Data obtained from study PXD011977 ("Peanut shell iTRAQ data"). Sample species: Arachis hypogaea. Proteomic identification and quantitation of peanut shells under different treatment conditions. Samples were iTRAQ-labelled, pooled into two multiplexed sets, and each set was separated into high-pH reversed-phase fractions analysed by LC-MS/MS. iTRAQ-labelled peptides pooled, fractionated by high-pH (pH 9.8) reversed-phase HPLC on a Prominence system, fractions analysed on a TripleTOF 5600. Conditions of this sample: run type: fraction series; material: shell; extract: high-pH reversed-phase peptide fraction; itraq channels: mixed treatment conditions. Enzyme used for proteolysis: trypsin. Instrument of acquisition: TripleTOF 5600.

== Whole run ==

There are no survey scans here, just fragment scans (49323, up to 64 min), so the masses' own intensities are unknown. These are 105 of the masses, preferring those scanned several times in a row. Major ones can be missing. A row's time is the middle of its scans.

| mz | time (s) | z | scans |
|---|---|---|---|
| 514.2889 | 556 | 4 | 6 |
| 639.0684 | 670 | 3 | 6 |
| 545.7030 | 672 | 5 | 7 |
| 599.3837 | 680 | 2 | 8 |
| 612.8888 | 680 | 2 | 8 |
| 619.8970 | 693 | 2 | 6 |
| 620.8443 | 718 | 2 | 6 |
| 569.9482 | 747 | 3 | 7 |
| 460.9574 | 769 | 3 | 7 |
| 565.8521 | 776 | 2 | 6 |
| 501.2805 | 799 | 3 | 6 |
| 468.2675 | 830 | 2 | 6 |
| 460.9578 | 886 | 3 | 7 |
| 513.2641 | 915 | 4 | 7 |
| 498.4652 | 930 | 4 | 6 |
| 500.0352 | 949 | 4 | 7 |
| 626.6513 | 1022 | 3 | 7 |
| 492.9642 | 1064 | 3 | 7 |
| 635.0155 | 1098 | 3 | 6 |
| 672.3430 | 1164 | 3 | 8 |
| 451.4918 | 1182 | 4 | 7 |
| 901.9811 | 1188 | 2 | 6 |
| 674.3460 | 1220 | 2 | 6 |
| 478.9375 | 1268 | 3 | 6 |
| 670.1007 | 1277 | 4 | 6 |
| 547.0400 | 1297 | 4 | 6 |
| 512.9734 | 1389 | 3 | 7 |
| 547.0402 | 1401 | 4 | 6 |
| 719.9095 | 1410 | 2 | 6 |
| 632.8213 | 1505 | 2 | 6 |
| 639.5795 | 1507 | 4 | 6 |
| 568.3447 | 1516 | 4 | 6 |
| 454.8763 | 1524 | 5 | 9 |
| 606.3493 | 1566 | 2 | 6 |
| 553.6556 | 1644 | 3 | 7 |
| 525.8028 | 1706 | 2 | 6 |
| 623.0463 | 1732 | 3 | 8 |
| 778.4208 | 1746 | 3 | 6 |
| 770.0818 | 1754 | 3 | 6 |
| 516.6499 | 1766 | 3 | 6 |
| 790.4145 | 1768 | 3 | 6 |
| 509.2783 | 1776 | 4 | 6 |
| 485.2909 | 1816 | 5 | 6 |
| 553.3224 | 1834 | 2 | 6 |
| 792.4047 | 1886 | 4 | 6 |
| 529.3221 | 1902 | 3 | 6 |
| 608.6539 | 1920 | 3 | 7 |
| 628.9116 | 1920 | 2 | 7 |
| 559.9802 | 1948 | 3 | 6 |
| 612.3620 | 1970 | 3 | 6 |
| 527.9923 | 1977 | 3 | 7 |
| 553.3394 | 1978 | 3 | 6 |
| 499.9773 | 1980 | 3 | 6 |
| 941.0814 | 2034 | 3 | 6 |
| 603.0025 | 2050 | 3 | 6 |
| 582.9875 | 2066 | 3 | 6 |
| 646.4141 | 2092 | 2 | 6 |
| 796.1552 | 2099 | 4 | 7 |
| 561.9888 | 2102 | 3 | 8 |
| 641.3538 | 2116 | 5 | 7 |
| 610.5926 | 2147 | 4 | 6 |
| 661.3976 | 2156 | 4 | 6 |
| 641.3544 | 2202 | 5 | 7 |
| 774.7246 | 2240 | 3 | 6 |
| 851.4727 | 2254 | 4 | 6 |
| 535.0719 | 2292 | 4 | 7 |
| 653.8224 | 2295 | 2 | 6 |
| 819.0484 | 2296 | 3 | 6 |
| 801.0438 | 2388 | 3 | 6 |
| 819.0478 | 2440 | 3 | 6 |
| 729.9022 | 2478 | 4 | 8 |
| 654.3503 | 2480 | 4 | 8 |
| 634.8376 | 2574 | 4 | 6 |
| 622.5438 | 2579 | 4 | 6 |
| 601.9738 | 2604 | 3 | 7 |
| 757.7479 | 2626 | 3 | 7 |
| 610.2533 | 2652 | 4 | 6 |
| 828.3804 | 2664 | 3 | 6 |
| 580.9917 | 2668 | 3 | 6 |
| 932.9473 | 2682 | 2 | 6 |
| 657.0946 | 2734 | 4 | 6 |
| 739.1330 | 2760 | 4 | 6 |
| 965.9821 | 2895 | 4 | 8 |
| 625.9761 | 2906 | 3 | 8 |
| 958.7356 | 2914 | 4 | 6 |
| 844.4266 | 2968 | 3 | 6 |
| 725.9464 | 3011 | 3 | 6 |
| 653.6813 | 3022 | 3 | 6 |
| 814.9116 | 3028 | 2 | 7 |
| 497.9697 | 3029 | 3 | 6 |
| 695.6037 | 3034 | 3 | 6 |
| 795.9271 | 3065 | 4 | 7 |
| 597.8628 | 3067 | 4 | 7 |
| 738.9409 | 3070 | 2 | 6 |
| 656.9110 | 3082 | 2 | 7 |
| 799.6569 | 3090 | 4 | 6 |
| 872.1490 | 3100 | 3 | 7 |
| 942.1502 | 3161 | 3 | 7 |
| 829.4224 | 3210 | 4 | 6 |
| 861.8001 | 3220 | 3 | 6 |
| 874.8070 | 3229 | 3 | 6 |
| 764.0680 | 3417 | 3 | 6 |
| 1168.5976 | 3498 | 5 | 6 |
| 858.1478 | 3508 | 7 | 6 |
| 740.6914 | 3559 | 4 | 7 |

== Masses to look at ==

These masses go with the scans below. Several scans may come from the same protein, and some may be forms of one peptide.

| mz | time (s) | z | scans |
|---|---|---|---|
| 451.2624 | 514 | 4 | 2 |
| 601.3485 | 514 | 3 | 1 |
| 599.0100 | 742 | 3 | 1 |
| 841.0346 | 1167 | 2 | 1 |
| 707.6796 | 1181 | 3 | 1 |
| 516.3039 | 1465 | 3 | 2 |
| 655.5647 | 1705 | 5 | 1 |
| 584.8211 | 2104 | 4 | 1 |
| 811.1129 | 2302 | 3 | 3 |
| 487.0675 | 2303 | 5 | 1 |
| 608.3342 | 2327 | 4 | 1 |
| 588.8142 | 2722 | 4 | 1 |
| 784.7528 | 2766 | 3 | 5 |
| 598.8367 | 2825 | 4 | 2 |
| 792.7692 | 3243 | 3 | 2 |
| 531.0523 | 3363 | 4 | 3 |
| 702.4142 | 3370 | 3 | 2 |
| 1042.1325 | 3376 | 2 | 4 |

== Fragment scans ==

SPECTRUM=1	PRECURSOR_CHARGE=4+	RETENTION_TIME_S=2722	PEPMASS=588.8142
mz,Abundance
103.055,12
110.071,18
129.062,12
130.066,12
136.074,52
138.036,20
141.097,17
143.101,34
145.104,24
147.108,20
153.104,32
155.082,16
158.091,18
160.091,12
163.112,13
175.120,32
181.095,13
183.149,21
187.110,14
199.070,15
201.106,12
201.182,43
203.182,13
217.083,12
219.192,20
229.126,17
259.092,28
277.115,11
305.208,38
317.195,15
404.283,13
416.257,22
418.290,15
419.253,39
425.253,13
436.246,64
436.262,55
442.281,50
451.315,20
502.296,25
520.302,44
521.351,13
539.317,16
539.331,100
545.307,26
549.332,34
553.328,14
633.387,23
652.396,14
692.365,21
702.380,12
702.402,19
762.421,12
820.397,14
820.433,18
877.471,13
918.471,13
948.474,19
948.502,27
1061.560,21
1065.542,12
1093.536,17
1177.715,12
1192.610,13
Annotation: 175.120 y1, 317.195 y3, 416.257 y4, 545.307 y5, 692.365 y6, 820.433 y8, 948.502 y10, 1061.560 y11, 419.253 b1, 520.302 b2, 633.387 b3, 762.421 b4, 877.471 b5, 1093.536 b7, 1192.610 b8, 158.091 y1-NH3, 229.126 y2-NH3, 502.296 b2-H2O, 1065.542 a7
Call: (itraq8)-NTIEDESVVLGAGAFEVAAR
Estimated confidence: 99%

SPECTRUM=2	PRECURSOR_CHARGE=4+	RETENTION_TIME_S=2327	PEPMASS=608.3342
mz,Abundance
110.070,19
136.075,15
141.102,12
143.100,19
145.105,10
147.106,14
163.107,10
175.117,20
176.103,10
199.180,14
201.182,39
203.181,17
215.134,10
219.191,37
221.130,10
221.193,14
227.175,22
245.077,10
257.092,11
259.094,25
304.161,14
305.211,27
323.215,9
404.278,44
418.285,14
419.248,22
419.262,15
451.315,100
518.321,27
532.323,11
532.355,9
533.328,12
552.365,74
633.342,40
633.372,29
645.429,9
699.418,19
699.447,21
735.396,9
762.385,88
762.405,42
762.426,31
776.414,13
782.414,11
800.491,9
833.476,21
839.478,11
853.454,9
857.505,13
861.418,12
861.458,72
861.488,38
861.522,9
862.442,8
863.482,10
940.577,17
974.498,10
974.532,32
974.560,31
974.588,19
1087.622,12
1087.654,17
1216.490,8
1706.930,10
Annotation: 451.315 y1, 552.365 y2, 699.447 y3, 800.491 y4, 857.505 y5, 404.278 b1, 518.321 b2, 633.342 b3, 762.385 b4, 861.458 b5, 974.532 b6, 1087.622 b7, 839.478 y5-H2O, 305.211 intact tag
Call: (itraq8)-VNDEVLLLSDGNGTFTK(itraq8)
Estimated confidence: 99%

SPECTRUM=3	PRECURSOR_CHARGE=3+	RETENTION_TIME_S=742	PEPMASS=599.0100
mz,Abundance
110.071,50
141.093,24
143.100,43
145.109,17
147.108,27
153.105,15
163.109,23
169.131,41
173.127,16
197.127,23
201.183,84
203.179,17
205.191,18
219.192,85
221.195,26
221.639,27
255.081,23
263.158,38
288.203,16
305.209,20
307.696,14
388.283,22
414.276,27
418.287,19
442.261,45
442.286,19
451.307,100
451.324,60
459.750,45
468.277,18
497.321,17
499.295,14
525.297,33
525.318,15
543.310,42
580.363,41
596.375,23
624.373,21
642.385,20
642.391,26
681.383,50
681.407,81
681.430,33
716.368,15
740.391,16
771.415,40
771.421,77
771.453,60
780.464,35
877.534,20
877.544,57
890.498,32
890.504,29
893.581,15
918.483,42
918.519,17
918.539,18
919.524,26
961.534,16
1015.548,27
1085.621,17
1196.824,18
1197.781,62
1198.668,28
Annotation: 451.324 y1, 580.363 y2, 681.407 y3, 780.464 y4, 877.534 y5, 221.639 b1 2+, 543.310 b2, 642.385 b3, 771.421 b4, 918.483 b5, 459.750 b5 2+, 1015.548 b6, 525.318 b2-H2O, 263.158 b2-H2O 2+, 624.373 b3-H2O, 414.276 a1, 890.498 a5, 110.071 imm(H), 305.209 intact tag
Call: (itraq8)-HTVEFPVTEK(itraq8)
Estimated confidence: 99%

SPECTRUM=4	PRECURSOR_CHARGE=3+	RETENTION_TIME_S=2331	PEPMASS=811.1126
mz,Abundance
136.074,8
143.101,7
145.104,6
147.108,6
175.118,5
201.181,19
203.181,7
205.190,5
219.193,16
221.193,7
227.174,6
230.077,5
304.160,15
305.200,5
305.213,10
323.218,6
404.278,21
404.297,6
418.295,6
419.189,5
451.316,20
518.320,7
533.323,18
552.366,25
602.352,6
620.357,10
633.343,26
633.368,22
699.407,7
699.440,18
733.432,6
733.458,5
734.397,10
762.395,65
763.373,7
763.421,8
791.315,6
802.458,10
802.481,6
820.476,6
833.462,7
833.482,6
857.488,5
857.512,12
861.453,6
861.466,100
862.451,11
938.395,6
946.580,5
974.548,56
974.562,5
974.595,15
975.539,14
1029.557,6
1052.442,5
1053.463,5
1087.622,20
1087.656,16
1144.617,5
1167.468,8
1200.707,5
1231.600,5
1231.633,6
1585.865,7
Relative to scan 2, the neutral mass is about 1.01 Da heavier. The peaks in common include that scan's b4, b5, b6, b7, y1, y2, y3 and y5.
Annotation: 451.316 y1, 552.366 y2, 699.440 y3, 857.512 y5, 1029.557 y7, 1231.600 y9, 404.278 b1, 518.320 b2, 633.343 b3, 762.395 b4, 861.466 b5, 974.548 b6, 1087.622 b7, 1200.707 b8, 734.397 a4, 833.462 a5, 227.174 int LL, 230.077 int ND, 305.213 intact tag
Call: (itraq8)-VNDEVLLLSDGN(deam)GTFTK(itraq8)
Estimated confidence: 90%

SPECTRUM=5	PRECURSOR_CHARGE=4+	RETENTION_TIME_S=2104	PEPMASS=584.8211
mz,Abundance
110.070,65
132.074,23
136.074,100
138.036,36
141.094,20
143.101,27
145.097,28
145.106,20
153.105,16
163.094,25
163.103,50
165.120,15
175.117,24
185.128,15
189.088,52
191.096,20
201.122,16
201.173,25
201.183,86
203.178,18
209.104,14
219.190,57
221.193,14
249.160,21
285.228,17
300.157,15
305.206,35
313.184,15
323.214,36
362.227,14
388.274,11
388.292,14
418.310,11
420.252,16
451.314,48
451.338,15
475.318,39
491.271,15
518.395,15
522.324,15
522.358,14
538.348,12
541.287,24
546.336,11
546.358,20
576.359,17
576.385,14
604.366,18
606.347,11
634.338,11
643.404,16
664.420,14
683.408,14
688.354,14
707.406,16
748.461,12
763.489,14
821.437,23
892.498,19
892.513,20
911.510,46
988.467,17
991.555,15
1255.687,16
Annotation: 175.117 y1, 541.287 y5, 688.354 y6, 988.467 y9, 518.395 a2, 110.070 imm(H), 136.074 imm(Y)
Call: K(itraq8)LAGLADLYVNDAFGTAHR
Estimated confidence: 25%
Alternatives: (itraq8)-KLAGLADLYVNDAFGTAHR (confidence 5%)

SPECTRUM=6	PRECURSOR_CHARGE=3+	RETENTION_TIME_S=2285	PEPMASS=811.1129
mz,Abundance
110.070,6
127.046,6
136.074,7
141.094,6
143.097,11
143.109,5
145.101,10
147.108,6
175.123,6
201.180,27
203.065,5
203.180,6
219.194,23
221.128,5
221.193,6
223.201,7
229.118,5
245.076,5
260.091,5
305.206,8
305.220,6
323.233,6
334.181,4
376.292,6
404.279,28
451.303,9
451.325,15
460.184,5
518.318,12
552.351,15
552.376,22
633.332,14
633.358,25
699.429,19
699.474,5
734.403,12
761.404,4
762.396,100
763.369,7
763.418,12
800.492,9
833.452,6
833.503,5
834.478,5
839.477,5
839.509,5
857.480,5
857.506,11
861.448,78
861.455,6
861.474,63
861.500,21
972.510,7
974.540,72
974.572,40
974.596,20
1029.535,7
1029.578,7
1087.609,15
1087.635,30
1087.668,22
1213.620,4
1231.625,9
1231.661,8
Same precursor as scan 4. Recurring here: scan 4's b6, b7, y1, y2, y3, y5, y7 and y9.
Annotation: 451.325 y1, 552.376 y2, 699.429 y3, 800.492 y4, 857.506 y5, 1029.535 y7, 1231.625 y9, 404.279 b1, 518.318 b2, 633.358 b3, 762.396 b4, 861.455 b5, 974.540 b6, 1087.635 b7, 839.477 y5-H2O, 1213.620 y9-H2O, 376.292 a1, 734.403 a4, 260.091 int SDG
Call: (itraq8)-VNDEVLLLSDGN(deam)GTFTK(itraq8)
Estimated confidence: 85%
Alternatives: (itraq8)-VNDEVLLLSDGNGTFTK(itraq8) picked at isotope +1 (confidence 5%)

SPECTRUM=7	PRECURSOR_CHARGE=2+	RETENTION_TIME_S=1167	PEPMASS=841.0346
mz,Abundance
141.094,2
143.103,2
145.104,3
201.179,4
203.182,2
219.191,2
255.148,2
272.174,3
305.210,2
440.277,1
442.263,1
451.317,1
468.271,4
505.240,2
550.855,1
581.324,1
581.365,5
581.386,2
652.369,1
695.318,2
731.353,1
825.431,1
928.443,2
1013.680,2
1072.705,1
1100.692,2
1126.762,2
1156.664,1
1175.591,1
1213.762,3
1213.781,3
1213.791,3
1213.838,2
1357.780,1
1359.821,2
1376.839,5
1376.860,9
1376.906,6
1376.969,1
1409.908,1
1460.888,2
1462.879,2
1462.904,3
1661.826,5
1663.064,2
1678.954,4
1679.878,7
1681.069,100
Annotation: 272.174 y2, 581.386 y5, 1013.680 y6, 1126.762 y7, 1213.791 y8, 468.271 b1, 1100.692 b4, 550.855 b4 2+, 1409.908 b7, 255.148 y2-NH3, 440.277 a1, 1072.705 a4, 1681.069 precursor
Call: (itraq8)-YSLK(itraq8)PLVPR
Estimated confidence: 90%

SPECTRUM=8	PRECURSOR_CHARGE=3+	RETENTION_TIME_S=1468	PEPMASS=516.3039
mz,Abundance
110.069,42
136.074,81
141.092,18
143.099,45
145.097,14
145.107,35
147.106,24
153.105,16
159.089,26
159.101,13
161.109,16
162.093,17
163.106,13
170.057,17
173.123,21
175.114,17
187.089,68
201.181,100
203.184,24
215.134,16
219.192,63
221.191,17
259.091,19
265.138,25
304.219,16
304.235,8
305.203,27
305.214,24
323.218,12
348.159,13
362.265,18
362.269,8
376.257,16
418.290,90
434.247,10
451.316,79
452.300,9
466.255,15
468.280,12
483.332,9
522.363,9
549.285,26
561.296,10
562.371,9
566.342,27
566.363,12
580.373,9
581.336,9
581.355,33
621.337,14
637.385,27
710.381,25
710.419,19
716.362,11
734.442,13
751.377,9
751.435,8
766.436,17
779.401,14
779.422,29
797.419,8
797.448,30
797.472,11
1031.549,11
Annotation: 451.316 y1, 566.342 y2, 637.385 y3, 418.290 b1, 581.355 b2, 797.448 b4, 779.422 b4-H2O, 136.074 imm(Y)
Call: (itraq8)-LYESLADK(itraq8)
Estimated confidence: 99%

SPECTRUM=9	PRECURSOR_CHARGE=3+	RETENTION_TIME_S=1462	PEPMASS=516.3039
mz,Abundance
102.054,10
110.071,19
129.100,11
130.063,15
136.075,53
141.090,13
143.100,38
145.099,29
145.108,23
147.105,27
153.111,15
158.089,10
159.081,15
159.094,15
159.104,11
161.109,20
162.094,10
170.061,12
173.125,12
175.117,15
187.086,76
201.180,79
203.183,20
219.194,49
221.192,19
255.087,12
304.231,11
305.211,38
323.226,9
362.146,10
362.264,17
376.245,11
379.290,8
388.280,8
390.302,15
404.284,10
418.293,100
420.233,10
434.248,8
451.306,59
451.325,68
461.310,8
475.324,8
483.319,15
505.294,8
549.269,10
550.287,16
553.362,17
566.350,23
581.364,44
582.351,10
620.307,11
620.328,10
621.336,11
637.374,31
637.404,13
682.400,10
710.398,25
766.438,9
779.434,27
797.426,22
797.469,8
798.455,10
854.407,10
Same precursor as scan 8 and at about the same time. Shared peaks include scan 8's b1, b2, y1, y2 and y3.
Annotation: 451.325 y1, 566.350 y2, 637.374 y3, 418.293 b1, 581.364 b2, 710.398 b3, 797.426 b4, 779.434 b4-H2O, 390.302 a1, 553.362 a2, 682.400 a3, 102.054 imm(E), 136.075 imm(Y), 305.211 intact tag
Call: (itraq8)-LYESLADK(itraq8)
Estimated confidence: 99%

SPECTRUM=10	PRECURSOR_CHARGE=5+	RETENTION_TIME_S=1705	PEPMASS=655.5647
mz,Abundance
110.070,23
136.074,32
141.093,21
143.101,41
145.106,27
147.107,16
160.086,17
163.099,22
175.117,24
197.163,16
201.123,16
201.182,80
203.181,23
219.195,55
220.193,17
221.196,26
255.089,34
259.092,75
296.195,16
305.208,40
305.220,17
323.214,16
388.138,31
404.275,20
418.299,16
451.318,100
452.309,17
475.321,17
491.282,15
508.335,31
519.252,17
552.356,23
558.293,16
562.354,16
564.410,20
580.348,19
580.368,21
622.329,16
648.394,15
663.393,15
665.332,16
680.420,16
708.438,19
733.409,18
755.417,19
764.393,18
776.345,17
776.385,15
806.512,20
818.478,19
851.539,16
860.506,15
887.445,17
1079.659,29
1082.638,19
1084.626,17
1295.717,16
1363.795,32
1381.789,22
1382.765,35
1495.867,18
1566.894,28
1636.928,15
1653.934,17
Annotation: 451.318 y1, 552.356 y2, 680.420 y3, 851.539 b2, 1079.659 b4, 1295.717 b6, 1382.765 b7, 1495.867 b8, 1566.894 b9, 1653.934 b10, 663.393 y3-NH3, 1636.928 b10-NH3, 818.478 b10-H2O 2+
Call: (itraq8)-NK(itraq8)LDSESLASLEDNQVELQTK(itraq8)
Estimated confidence: 99%

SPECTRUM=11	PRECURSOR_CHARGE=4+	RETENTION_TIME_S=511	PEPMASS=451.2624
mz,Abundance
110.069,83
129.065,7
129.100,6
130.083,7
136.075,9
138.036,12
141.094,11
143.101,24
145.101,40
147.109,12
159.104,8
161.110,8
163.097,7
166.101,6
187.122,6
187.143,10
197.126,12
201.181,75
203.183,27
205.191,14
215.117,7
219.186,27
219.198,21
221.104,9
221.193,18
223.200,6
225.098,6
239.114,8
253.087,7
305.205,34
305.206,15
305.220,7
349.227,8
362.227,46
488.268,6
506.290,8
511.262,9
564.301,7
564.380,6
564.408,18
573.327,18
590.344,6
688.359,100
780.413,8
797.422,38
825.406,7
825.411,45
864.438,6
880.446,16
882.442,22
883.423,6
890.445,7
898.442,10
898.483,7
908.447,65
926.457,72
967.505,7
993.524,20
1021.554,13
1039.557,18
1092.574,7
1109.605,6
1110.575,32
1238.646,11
Annotation: 564.408 y2, 362.227 b1, 573.327 b3, 688.359 b4, 825.411 b5, 926.457 b6, 1039.557 b7, 1110.575 b8, 1238.646 b9, 908.447 b6-H2O, 1021.554 b7-H2O, 511.262 b7-H2O 2+, 1092.574 b8-H2O, 797.422 a5, 221.104 int HT-H2O, 239.114 int HT, 110.069 imm(H)
Call: (itraq8)-GPNDHTIAQIK(itraq8)
Estimated confidence: 99%

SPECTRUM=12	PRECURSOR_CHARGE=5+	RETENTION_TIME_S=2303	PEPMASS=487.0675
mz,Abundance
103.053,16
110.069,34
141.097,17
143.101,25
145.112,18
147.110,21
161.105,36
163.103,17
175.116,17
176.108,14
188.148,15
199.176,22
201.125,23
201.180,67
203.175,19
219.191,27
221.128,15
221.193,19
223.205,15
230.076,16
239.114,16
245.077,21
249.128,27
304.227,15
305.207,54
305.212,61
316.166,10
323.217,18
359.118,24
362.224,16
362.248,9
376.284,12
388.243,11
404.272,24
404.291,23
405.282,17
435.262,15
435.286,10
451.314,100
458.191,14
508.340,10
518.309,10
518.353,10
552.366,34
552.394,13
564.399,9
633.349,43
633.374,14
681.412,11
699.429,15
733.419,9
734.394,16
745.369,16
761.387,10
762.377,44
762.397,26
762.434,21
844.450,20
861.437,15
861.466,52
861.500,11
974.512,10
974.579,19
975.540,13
Same neutral mass as scan 4, in a different charge state and at about the same time. Shared peaks include scan 4's b3, b4, b5, y1, y2 and y3.
Annotation: 451.314 y1, 552.366 y2, 699.429 y3, 633.349 b3, 762.397 b4, 861.466 b5, 681.412 y3-H2O, 745.369 b4-NH3, 844.450 b5-NH3, 376.284 a1, 734.394 a4, 230.076 int GN(deam)G, 359.118 int NDE, 305.212 intact tag
Call: (itraq8)-VNDEVLLLSDGN(deam)GTFTK(itraq8)
Estimated confidence: 70%

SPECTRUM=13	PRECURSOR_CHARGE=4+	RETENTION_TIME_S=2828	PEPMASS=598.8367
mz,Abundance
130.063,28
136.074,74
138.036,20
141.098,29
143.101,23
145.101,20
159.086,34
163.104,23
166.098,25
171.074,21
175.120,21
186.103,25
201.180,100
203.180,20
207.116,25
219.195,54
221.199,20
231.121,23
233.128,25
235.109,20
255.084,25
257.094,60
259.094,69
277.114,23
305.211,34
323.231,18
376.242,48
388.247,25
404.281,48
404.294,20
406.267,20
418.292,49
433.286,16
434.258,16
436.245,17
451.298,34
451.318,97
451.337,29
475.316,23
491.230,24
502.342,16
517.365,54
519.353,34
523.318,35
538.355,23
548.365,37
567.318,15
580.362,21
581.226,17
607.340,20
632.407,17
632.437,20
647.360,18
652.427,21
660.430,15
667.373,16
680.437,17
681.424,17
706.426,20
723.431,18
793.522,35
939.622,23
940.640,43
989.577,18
Annotation: 451.318 y1, 580.362 y2, 406.267 b1, 519.353 b2, 632.437 b3, 989.577 b6
Call: (itraq8)-TIIWNGPM(ox)GVFEFEK(itraq8)
Estimated confidence: 90%

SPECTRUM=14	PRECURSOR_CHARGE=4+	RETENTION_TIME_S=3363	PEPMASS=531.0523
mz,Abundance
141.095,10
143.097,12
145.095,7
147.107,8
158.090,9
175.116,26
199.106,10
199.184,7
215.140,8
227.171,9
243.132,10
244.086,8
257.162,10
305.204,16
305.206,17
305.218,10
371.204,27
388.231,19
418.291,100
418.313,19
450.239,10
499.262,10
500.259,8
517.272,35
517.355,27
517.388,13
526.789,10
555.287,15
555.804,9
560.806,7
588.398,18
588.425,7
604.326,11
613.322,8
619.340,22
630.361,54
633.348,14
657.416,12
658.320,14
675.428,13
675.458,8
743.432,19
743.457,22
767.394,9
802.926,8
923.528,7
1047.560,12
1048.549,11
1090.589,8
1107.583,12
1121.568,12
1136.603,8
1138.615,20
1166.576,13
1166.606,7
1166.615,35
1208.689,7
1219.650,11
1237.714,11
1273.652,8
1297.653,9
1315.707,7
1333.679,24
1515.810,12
Annotation: 175.116 y1, 388.231 y3, 517.272 y4, 630.361 y5, 743.432 y6, 1333.679 y12, 767.394 y14 2+, 802.926 y15 2+, 418.291 b1, 517.355 b2, 588.398 b3, 675.428 b4, 1166.606 b9, 158.090 y1-NH3, 257.162 y2-NH3, 371.204 y3-NH3, 499.262 y4-H2O, 613.322 y5-NH3, 658.320 y12-H2O 2+, 1515.810 y14-H2O, 657.416 b4-H2O, 526.789 precursor-NH3 4+, 227.171 int LL, 243.132 int LE
Call: (itraq8)-LVASLPEGGVLLLENVR, carrying a calcium ion in place of two protons (+37.947 Da) at an undetermined site
Estimated confidence: 90%

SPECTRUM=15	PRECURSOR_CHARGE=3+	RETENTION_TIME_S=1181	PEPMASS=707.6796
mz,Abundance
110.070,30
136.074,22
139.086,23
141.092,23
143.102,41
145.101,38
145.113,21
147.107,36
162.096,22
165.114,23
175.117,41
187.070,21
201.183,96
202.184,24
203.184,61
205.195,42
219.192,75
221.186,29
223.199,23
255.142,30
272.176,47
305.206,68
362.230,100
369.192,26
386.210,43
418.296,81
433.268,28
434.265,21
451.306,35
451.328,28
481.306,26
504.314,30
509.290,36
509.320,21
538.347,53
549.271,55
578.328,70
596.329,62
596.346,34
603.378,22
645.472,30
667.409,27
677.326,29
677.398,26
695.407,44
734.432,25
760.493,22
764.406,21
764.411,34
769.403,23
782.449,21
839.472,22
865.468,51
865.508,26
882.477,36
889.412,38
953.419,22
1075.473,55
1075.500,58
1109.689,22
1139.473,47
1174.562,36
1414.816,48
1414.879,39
Annotation: 175.117 y1, 272.176 y2, 386.210 y3, 549.271 y4, 677.326 y5, 953.419 y7, 1139.473 y9, 362.230 b1, 509.290 b2, 596.329 b3, 695.407 b4, 255.142 y2-NH3, 369.192 y3-NH3, 889.412 y7-CH4SO, 1075.473 y9-CH4SO, 578.328 b3-H2O, 677.398 b4-H2O, 764.411 b5-H2O, 865.468 b6-H2O, 481.306 a2, 136.074 imm(Y)
Call: (itraq8)-GFSVSTVGEEM(ox)QYNPR
Estimated confidence: 99%

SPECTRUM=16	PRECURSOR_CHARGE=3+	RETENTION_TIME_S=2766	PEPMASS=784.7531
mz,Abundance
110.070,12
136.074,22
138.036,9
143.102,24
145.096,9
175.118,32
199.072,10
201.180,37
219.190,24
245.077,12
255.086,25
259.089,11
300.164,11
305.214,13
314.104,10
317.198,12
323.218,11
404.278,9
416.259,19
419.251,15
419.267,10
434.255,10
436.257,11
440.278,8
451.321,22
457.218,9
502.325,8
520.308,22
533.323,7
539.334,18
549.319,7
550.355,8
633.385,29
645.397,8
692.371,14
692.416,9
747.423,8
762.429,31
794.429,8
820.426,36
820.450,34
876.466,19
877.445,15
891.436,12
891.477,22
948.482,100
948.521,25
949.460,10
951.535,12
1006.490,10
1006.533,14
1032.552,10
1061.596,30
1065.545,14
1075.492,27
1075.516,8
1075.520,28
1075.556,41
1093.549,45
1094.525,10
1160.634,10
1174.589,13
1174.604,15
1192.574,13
The same neutral mass as scan 1, in a different charge state. The peaks in common include scan 1's b4, b7, y1, y3, y4, y6, y8 and y10.
Annotation: 175.118 y1, 317.198 y3, 416.259 y4, 692.371 y6, 820.426 y8, 891.477 y9, 948.482 y10, 1160.634 y12, 419.251 b1, 520.308 b2, 633.385 b3, 762.429 b4, 877.445 b5, 1006.490 b6, 1093.549 b7, 300.164 y3-NH3, 1075.520 b7-H2O, 1174.589 b8-H2O, 245.077 int ED, 305.214 intact tag
Call: (itraq8)-NTIEDESVVLGAGAFEVAAR
Estimated confidence: 99%

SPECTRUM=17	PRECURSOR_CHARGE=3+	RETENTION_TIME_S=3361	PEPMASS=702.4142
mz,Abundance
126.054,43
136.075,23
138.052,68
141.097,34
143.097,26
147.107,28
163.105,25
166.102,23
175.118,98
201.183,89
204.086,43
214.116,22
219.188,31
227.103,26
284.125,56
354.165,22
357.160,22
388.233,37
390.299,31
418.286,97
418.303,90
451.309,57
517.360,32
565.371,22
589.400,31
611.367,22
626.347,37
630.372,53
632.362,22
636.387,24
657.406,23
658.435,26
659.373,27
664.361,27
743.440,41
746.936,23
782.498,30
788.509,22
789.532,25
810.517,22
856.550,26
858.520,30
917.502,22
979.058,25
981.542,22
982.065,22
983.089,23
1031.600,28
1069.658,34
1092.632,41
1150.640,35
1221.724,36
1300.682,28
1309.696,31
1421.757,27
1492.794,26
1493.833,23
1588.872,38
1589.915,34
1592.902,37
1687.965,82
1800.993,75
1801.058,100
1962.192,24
Annotation: 175.118 y1, 388.233 y3, 743.440 y6, 659.373 y12 2+, 1588.872 y15, 1687.965 y16, 418.303 b1, 517.360 b2, 788.509 b5, 1150.640 b9, 1300.682 y12-NH3, 390.299 a1
Call: (itraq8)-LVASLPEGGVLLLENVR with a sodium ion in place of a proton (+21.982 Da); the site is not settled
Estimated confidence: 40%

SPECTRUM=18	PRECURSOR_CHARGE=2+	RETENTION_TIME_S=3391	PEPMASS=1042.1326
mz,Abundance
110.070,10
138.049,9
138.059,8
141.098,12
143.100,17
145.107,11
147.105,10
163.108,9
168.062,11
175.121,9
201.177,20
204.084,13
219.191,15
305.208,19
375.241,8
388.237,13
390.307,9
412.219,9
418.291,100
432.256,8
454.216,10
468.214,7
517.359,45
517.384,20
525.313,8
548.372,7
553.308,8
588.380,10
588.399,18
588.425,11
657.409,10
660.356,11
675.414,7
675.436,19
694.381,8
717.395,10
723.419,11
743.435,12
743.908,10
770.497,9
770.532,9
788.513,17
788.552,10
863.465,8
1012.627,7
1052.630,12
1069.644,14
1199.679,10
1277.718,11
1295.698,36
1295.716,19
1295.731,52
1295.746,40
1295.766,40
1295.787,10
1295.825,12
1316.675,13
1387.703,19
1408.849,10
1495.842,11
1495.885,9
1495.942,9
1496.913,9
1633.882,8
Against scan 14, the neutral mass is about 37.93 Da lighter. The peaks in common include scan 14's b1, b2, b3, b4, y1, y3 and y6. Moved by the same mass: that scan's y12 to 1295.731.
Annotation: 175.121 y1, 388.237 y3, 743.435 y6, 1012.627 y9, 1069.644 y10, 1295.731 y12, 1495.842 y14, 418.291 b1, 517.359 b2, 588.399 b3, 675.436 b4, 788.513 b5, 1052.630 y10-NH3, 1277.718 y12-H2O, 770.497 b5-H2O, 390.307 a1
Call: (itraq8)-LVASLPEGGVLLLENVR
Estimated confidence: 99%

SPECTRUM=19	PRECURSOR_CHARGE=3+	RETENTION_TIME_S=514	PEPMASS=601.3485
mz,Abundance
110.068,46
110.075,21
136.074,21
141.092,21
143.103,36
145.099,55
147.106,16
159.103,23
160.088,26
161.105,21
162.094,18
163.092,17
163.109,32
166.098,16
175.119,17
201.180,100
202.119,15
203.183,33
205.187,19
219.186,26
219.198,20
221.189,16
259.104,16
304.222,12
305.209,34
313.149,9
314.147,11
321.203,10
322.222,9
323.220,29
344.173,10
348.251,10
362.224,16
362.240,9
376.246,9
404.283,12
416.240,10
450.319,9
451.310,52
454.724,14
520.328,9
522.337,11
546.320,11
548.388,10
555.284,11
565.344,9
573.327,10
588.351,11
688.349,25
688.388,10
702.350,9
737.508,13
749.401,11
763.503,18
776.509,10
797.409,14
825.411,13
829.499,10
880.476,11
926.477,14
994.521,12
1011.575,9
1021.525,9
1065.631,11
The same neutral mass as scan 11, in a different charge state and at about the same time. The peaks in common include that scan's b3, b4, b5 and b6.
Annotation: 451.310 y1, 763.503 y4, 362.240 b1, 573.327 b3, 688.349 b4, 825.411 b5, 926.477 b6, 454.724 b6-H2O 2+, 1021.525 b7-H2O, 305.209 intact tag
Call: (itraq8)-GPNDHTIAQIK(itraq8)
Estimated confidence: 90%

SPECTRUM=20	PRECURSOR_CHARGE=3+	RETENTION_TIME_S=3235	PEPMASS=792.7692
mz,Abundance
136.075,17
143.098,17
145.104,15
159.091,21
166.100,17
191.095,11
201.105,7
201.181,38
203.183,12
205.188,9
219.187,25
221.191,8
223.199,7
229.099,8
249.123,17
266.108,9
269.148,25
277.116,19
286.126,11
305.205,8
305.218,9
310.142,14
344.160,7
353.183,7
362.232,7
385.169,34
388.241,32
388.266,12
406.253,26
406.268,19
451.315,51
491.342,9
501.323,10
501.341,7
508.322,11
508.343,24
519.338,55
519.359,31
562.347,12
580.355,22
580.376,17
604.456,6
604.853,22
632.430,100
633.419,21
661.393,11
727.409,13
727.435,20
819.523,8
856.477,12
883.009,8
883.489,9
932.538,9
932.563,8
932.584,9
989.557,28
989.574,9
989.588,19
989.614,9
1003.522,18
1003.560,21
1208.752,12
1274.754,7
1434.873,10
Compared with scan 13, the neutral mass is about 16.03 Da lighter. Shared peaks include scan 13's b3, b6, y1 and y2.
Annotation: 451.315 y1, 580.355 y2, 727.435 y3, 856.477 y4, 1003.522 y5, 406.253 b1, 519.338 b2, 632.430 b3, 932.538 b5, 989.574 b6, 562.347 y2-H2O, 501.341 b2-H2O, 491.342 a2, 159.091 imm(W)
Call: (itraq8)-TIIWNGPMGVFEFEK(itraq8)
Estimated confidence: 99%

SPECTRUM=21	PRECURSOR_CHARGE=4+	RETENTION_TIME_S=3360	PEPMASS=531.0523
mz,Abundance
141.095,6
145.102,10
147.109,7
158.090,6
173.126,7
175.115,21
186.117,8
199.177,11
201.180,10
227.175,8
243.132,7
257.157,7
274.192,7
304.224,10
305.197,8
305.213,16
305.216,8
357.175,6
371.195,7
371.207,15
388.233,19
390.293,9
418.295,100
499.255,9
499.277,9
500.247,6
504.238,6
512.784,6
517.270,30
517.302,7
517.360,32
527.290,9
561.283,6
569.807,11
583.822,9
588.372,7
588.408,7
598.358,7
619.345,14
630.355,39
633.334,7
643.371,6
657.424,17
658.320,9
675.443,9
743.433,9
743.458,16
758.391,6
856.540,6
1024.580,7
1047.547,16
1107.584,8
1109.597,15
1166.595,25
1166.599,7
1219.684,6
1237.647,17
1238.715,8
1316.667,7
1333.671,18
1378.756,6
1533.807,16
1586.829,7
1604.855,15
Same precursor as scan 14 and at about the same time. Recurring here: that scan's b3, b4, b9, y3, y4, y5, y6 and y12.
Annotation: 274.192 y2, 388.233 y3, 517.270 y4, 630.355 y5, 743.433 y6, 856.540 y7, 1333.671 y12, 1533.807 y14, 1604.855 y15, 418.295 b1, 517.360 b2, 588.408 b3, 675.443 b4, 1109.597 b8, 1166.599 b9, 1378.756 b11, 158.090 y1-NH3, 257.157 y2-NH3, 371.207 y3-NH3, 499.255 y4-H2O, 500.247 y4-NH3, 1316.667 y12-NH3, 758.391 y14-H2O 2+, 1586.829 y15-H2O, 657.424 b4-H2O, 227.175 int LL, 243.132 int LE, 357.175 int LEN, 305.213 intact tag
Call: (itraq8)-LVASLPEGGVLLLENVR and a calcium ion in place of two protons (+37.947 Da), position not fixed by the fragments
Estimated confidence: 90%

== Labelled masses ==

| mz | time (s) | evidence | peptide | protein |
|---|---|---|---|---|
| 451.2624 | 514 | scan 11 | (itraq8)-GPNDHTIAQIK(itraq8) | T-complex protein 1 subunit zeta (A0A445D9Y2) |
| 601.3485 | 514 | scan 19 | (itraq8)-GPNDHTIAQIK(itraq8) | T-complex protein 1 subunit zeta (A0A445D9Y2) |
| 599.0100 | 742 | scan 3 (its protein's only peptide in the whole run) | (itraq8)-HTVEFPVTEK(itraq8) | Patellin-3 (A0A445DT01) (rests on one peptide) |
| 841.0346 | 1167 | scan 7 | (itraq8)-YSLK(itraq8)PLVPR | Phosphoglycerate kinase (A0A444Y0J8) |
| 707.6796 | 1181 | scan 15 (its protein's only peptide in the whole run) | (itraq8)-GFSVSTVGEEM(ox)QYNPR | persulfide dioxygenase (A0A445CHM7) (rests on one peptide) |
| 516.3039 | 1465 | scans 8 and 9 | (itraq8)-LYESLADK(itraq8) | T-complex protein 1 subunit zeta (A0A445D9Y2) |
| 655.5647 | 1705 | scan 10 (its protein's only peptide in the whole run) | (itraq8)-NK(itraq8)LDSESLASLEDNQVELQTK(itraq8) | Srp40 C-terminal domain-containing protein (A0A445AUU6) (rests on one peptide) |
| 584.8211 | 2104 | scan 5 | K(itraq8)LAGLADLYVNDAFGTAHR (only a guess) | Phosphoglycerate kinase (A0A444Y0J8), if the peptide is right |
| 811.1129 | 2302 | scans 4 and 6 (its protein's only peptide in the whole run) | (itraq8)-VNDEVLLLSDGN(deam)GTFTK(itraq8) | Glutaredoxin-dependent peroxiredoxin (A0A444ZU75) (rests on one peptide) |
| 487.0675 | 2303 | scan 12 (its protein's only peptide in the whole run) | (itraq8)-VNDEVLLLSDGN(deam)GTFTK(itraq8) (uncertain) | Glutaredoxin-dependent peroxiredoxin (A0A444ZU75), if the peptide is right (rests on one peptide) |
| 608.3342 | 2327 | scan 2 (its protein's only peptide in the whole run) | (itraq8)-VNDEVLLLSDGNGTFTK(itraq8) | Glutaredoxin-dependent peroxiredoxin (A0A444ZU75) (rests on one peptide) |
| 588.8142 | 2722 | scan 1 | (itraq8)-NTIEDESVVLGAGAFEVAAR | T-complex protein 1 subunit zeta (A0A445D9Y2) |
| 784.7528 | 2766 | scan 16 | (itraq8)-NTIEDESVVLGAGAFEVAAR | T-complex protein 1 subunit zeta (A0A445D9Y2) |
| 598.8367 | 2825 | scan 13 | (itraq8)-TIIWNGPM(ox)GVFEFEK(itraq8) | Phosphoglycerate kinase (A0A444Y0J8) |
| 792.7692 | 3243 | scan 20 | (itraq8)-TIIWNGPMGVFEFEK(itraq8) | Phosphoglycerate kinase (A0A444Y0J8) |
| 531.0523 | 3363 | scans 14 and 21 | (itraq8)-LVASLPEGGVLLLENVR with a calcium ion in place of two protons (+37.947 Da) (unlocalised) | Phosphoglycerate kinase (A0A444Y0J8) |
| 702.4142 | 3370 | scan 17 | (itraq8)-LVASLPEGGVLLLENVR and a sodium ion in place of a proton (+21.982 Da), position not fixed by the fragments (only a guess) | Phosphoglycerate kinase (A0A444Y0J8), if the peptide is right |
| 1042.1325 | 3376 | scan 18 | (itraq8)-LVASLPEGGVLLLENVR | Phosphoglycerate kinase (A0A444Y0J8) |

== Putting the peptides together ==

- Scans 1, 8, 9, 11, 16 and 19: 3 peptides of T-complex protein 1 subunit zeta (Ahy_A04g017088, A0A445D9Y2). These scans cover residues 163-170, 381-391 and 403-422 of its 565 residues.
- Scans 7, 13, 14, 18, 20 and 21: 3 peptides of Phosphoglycerate kinase (Ahy_B08g090732, A0A444Y0J8). These scans cover residues 75-83, 106-122 and 344-358 of its 428 residues. Scans 5 and 17 may belong here too.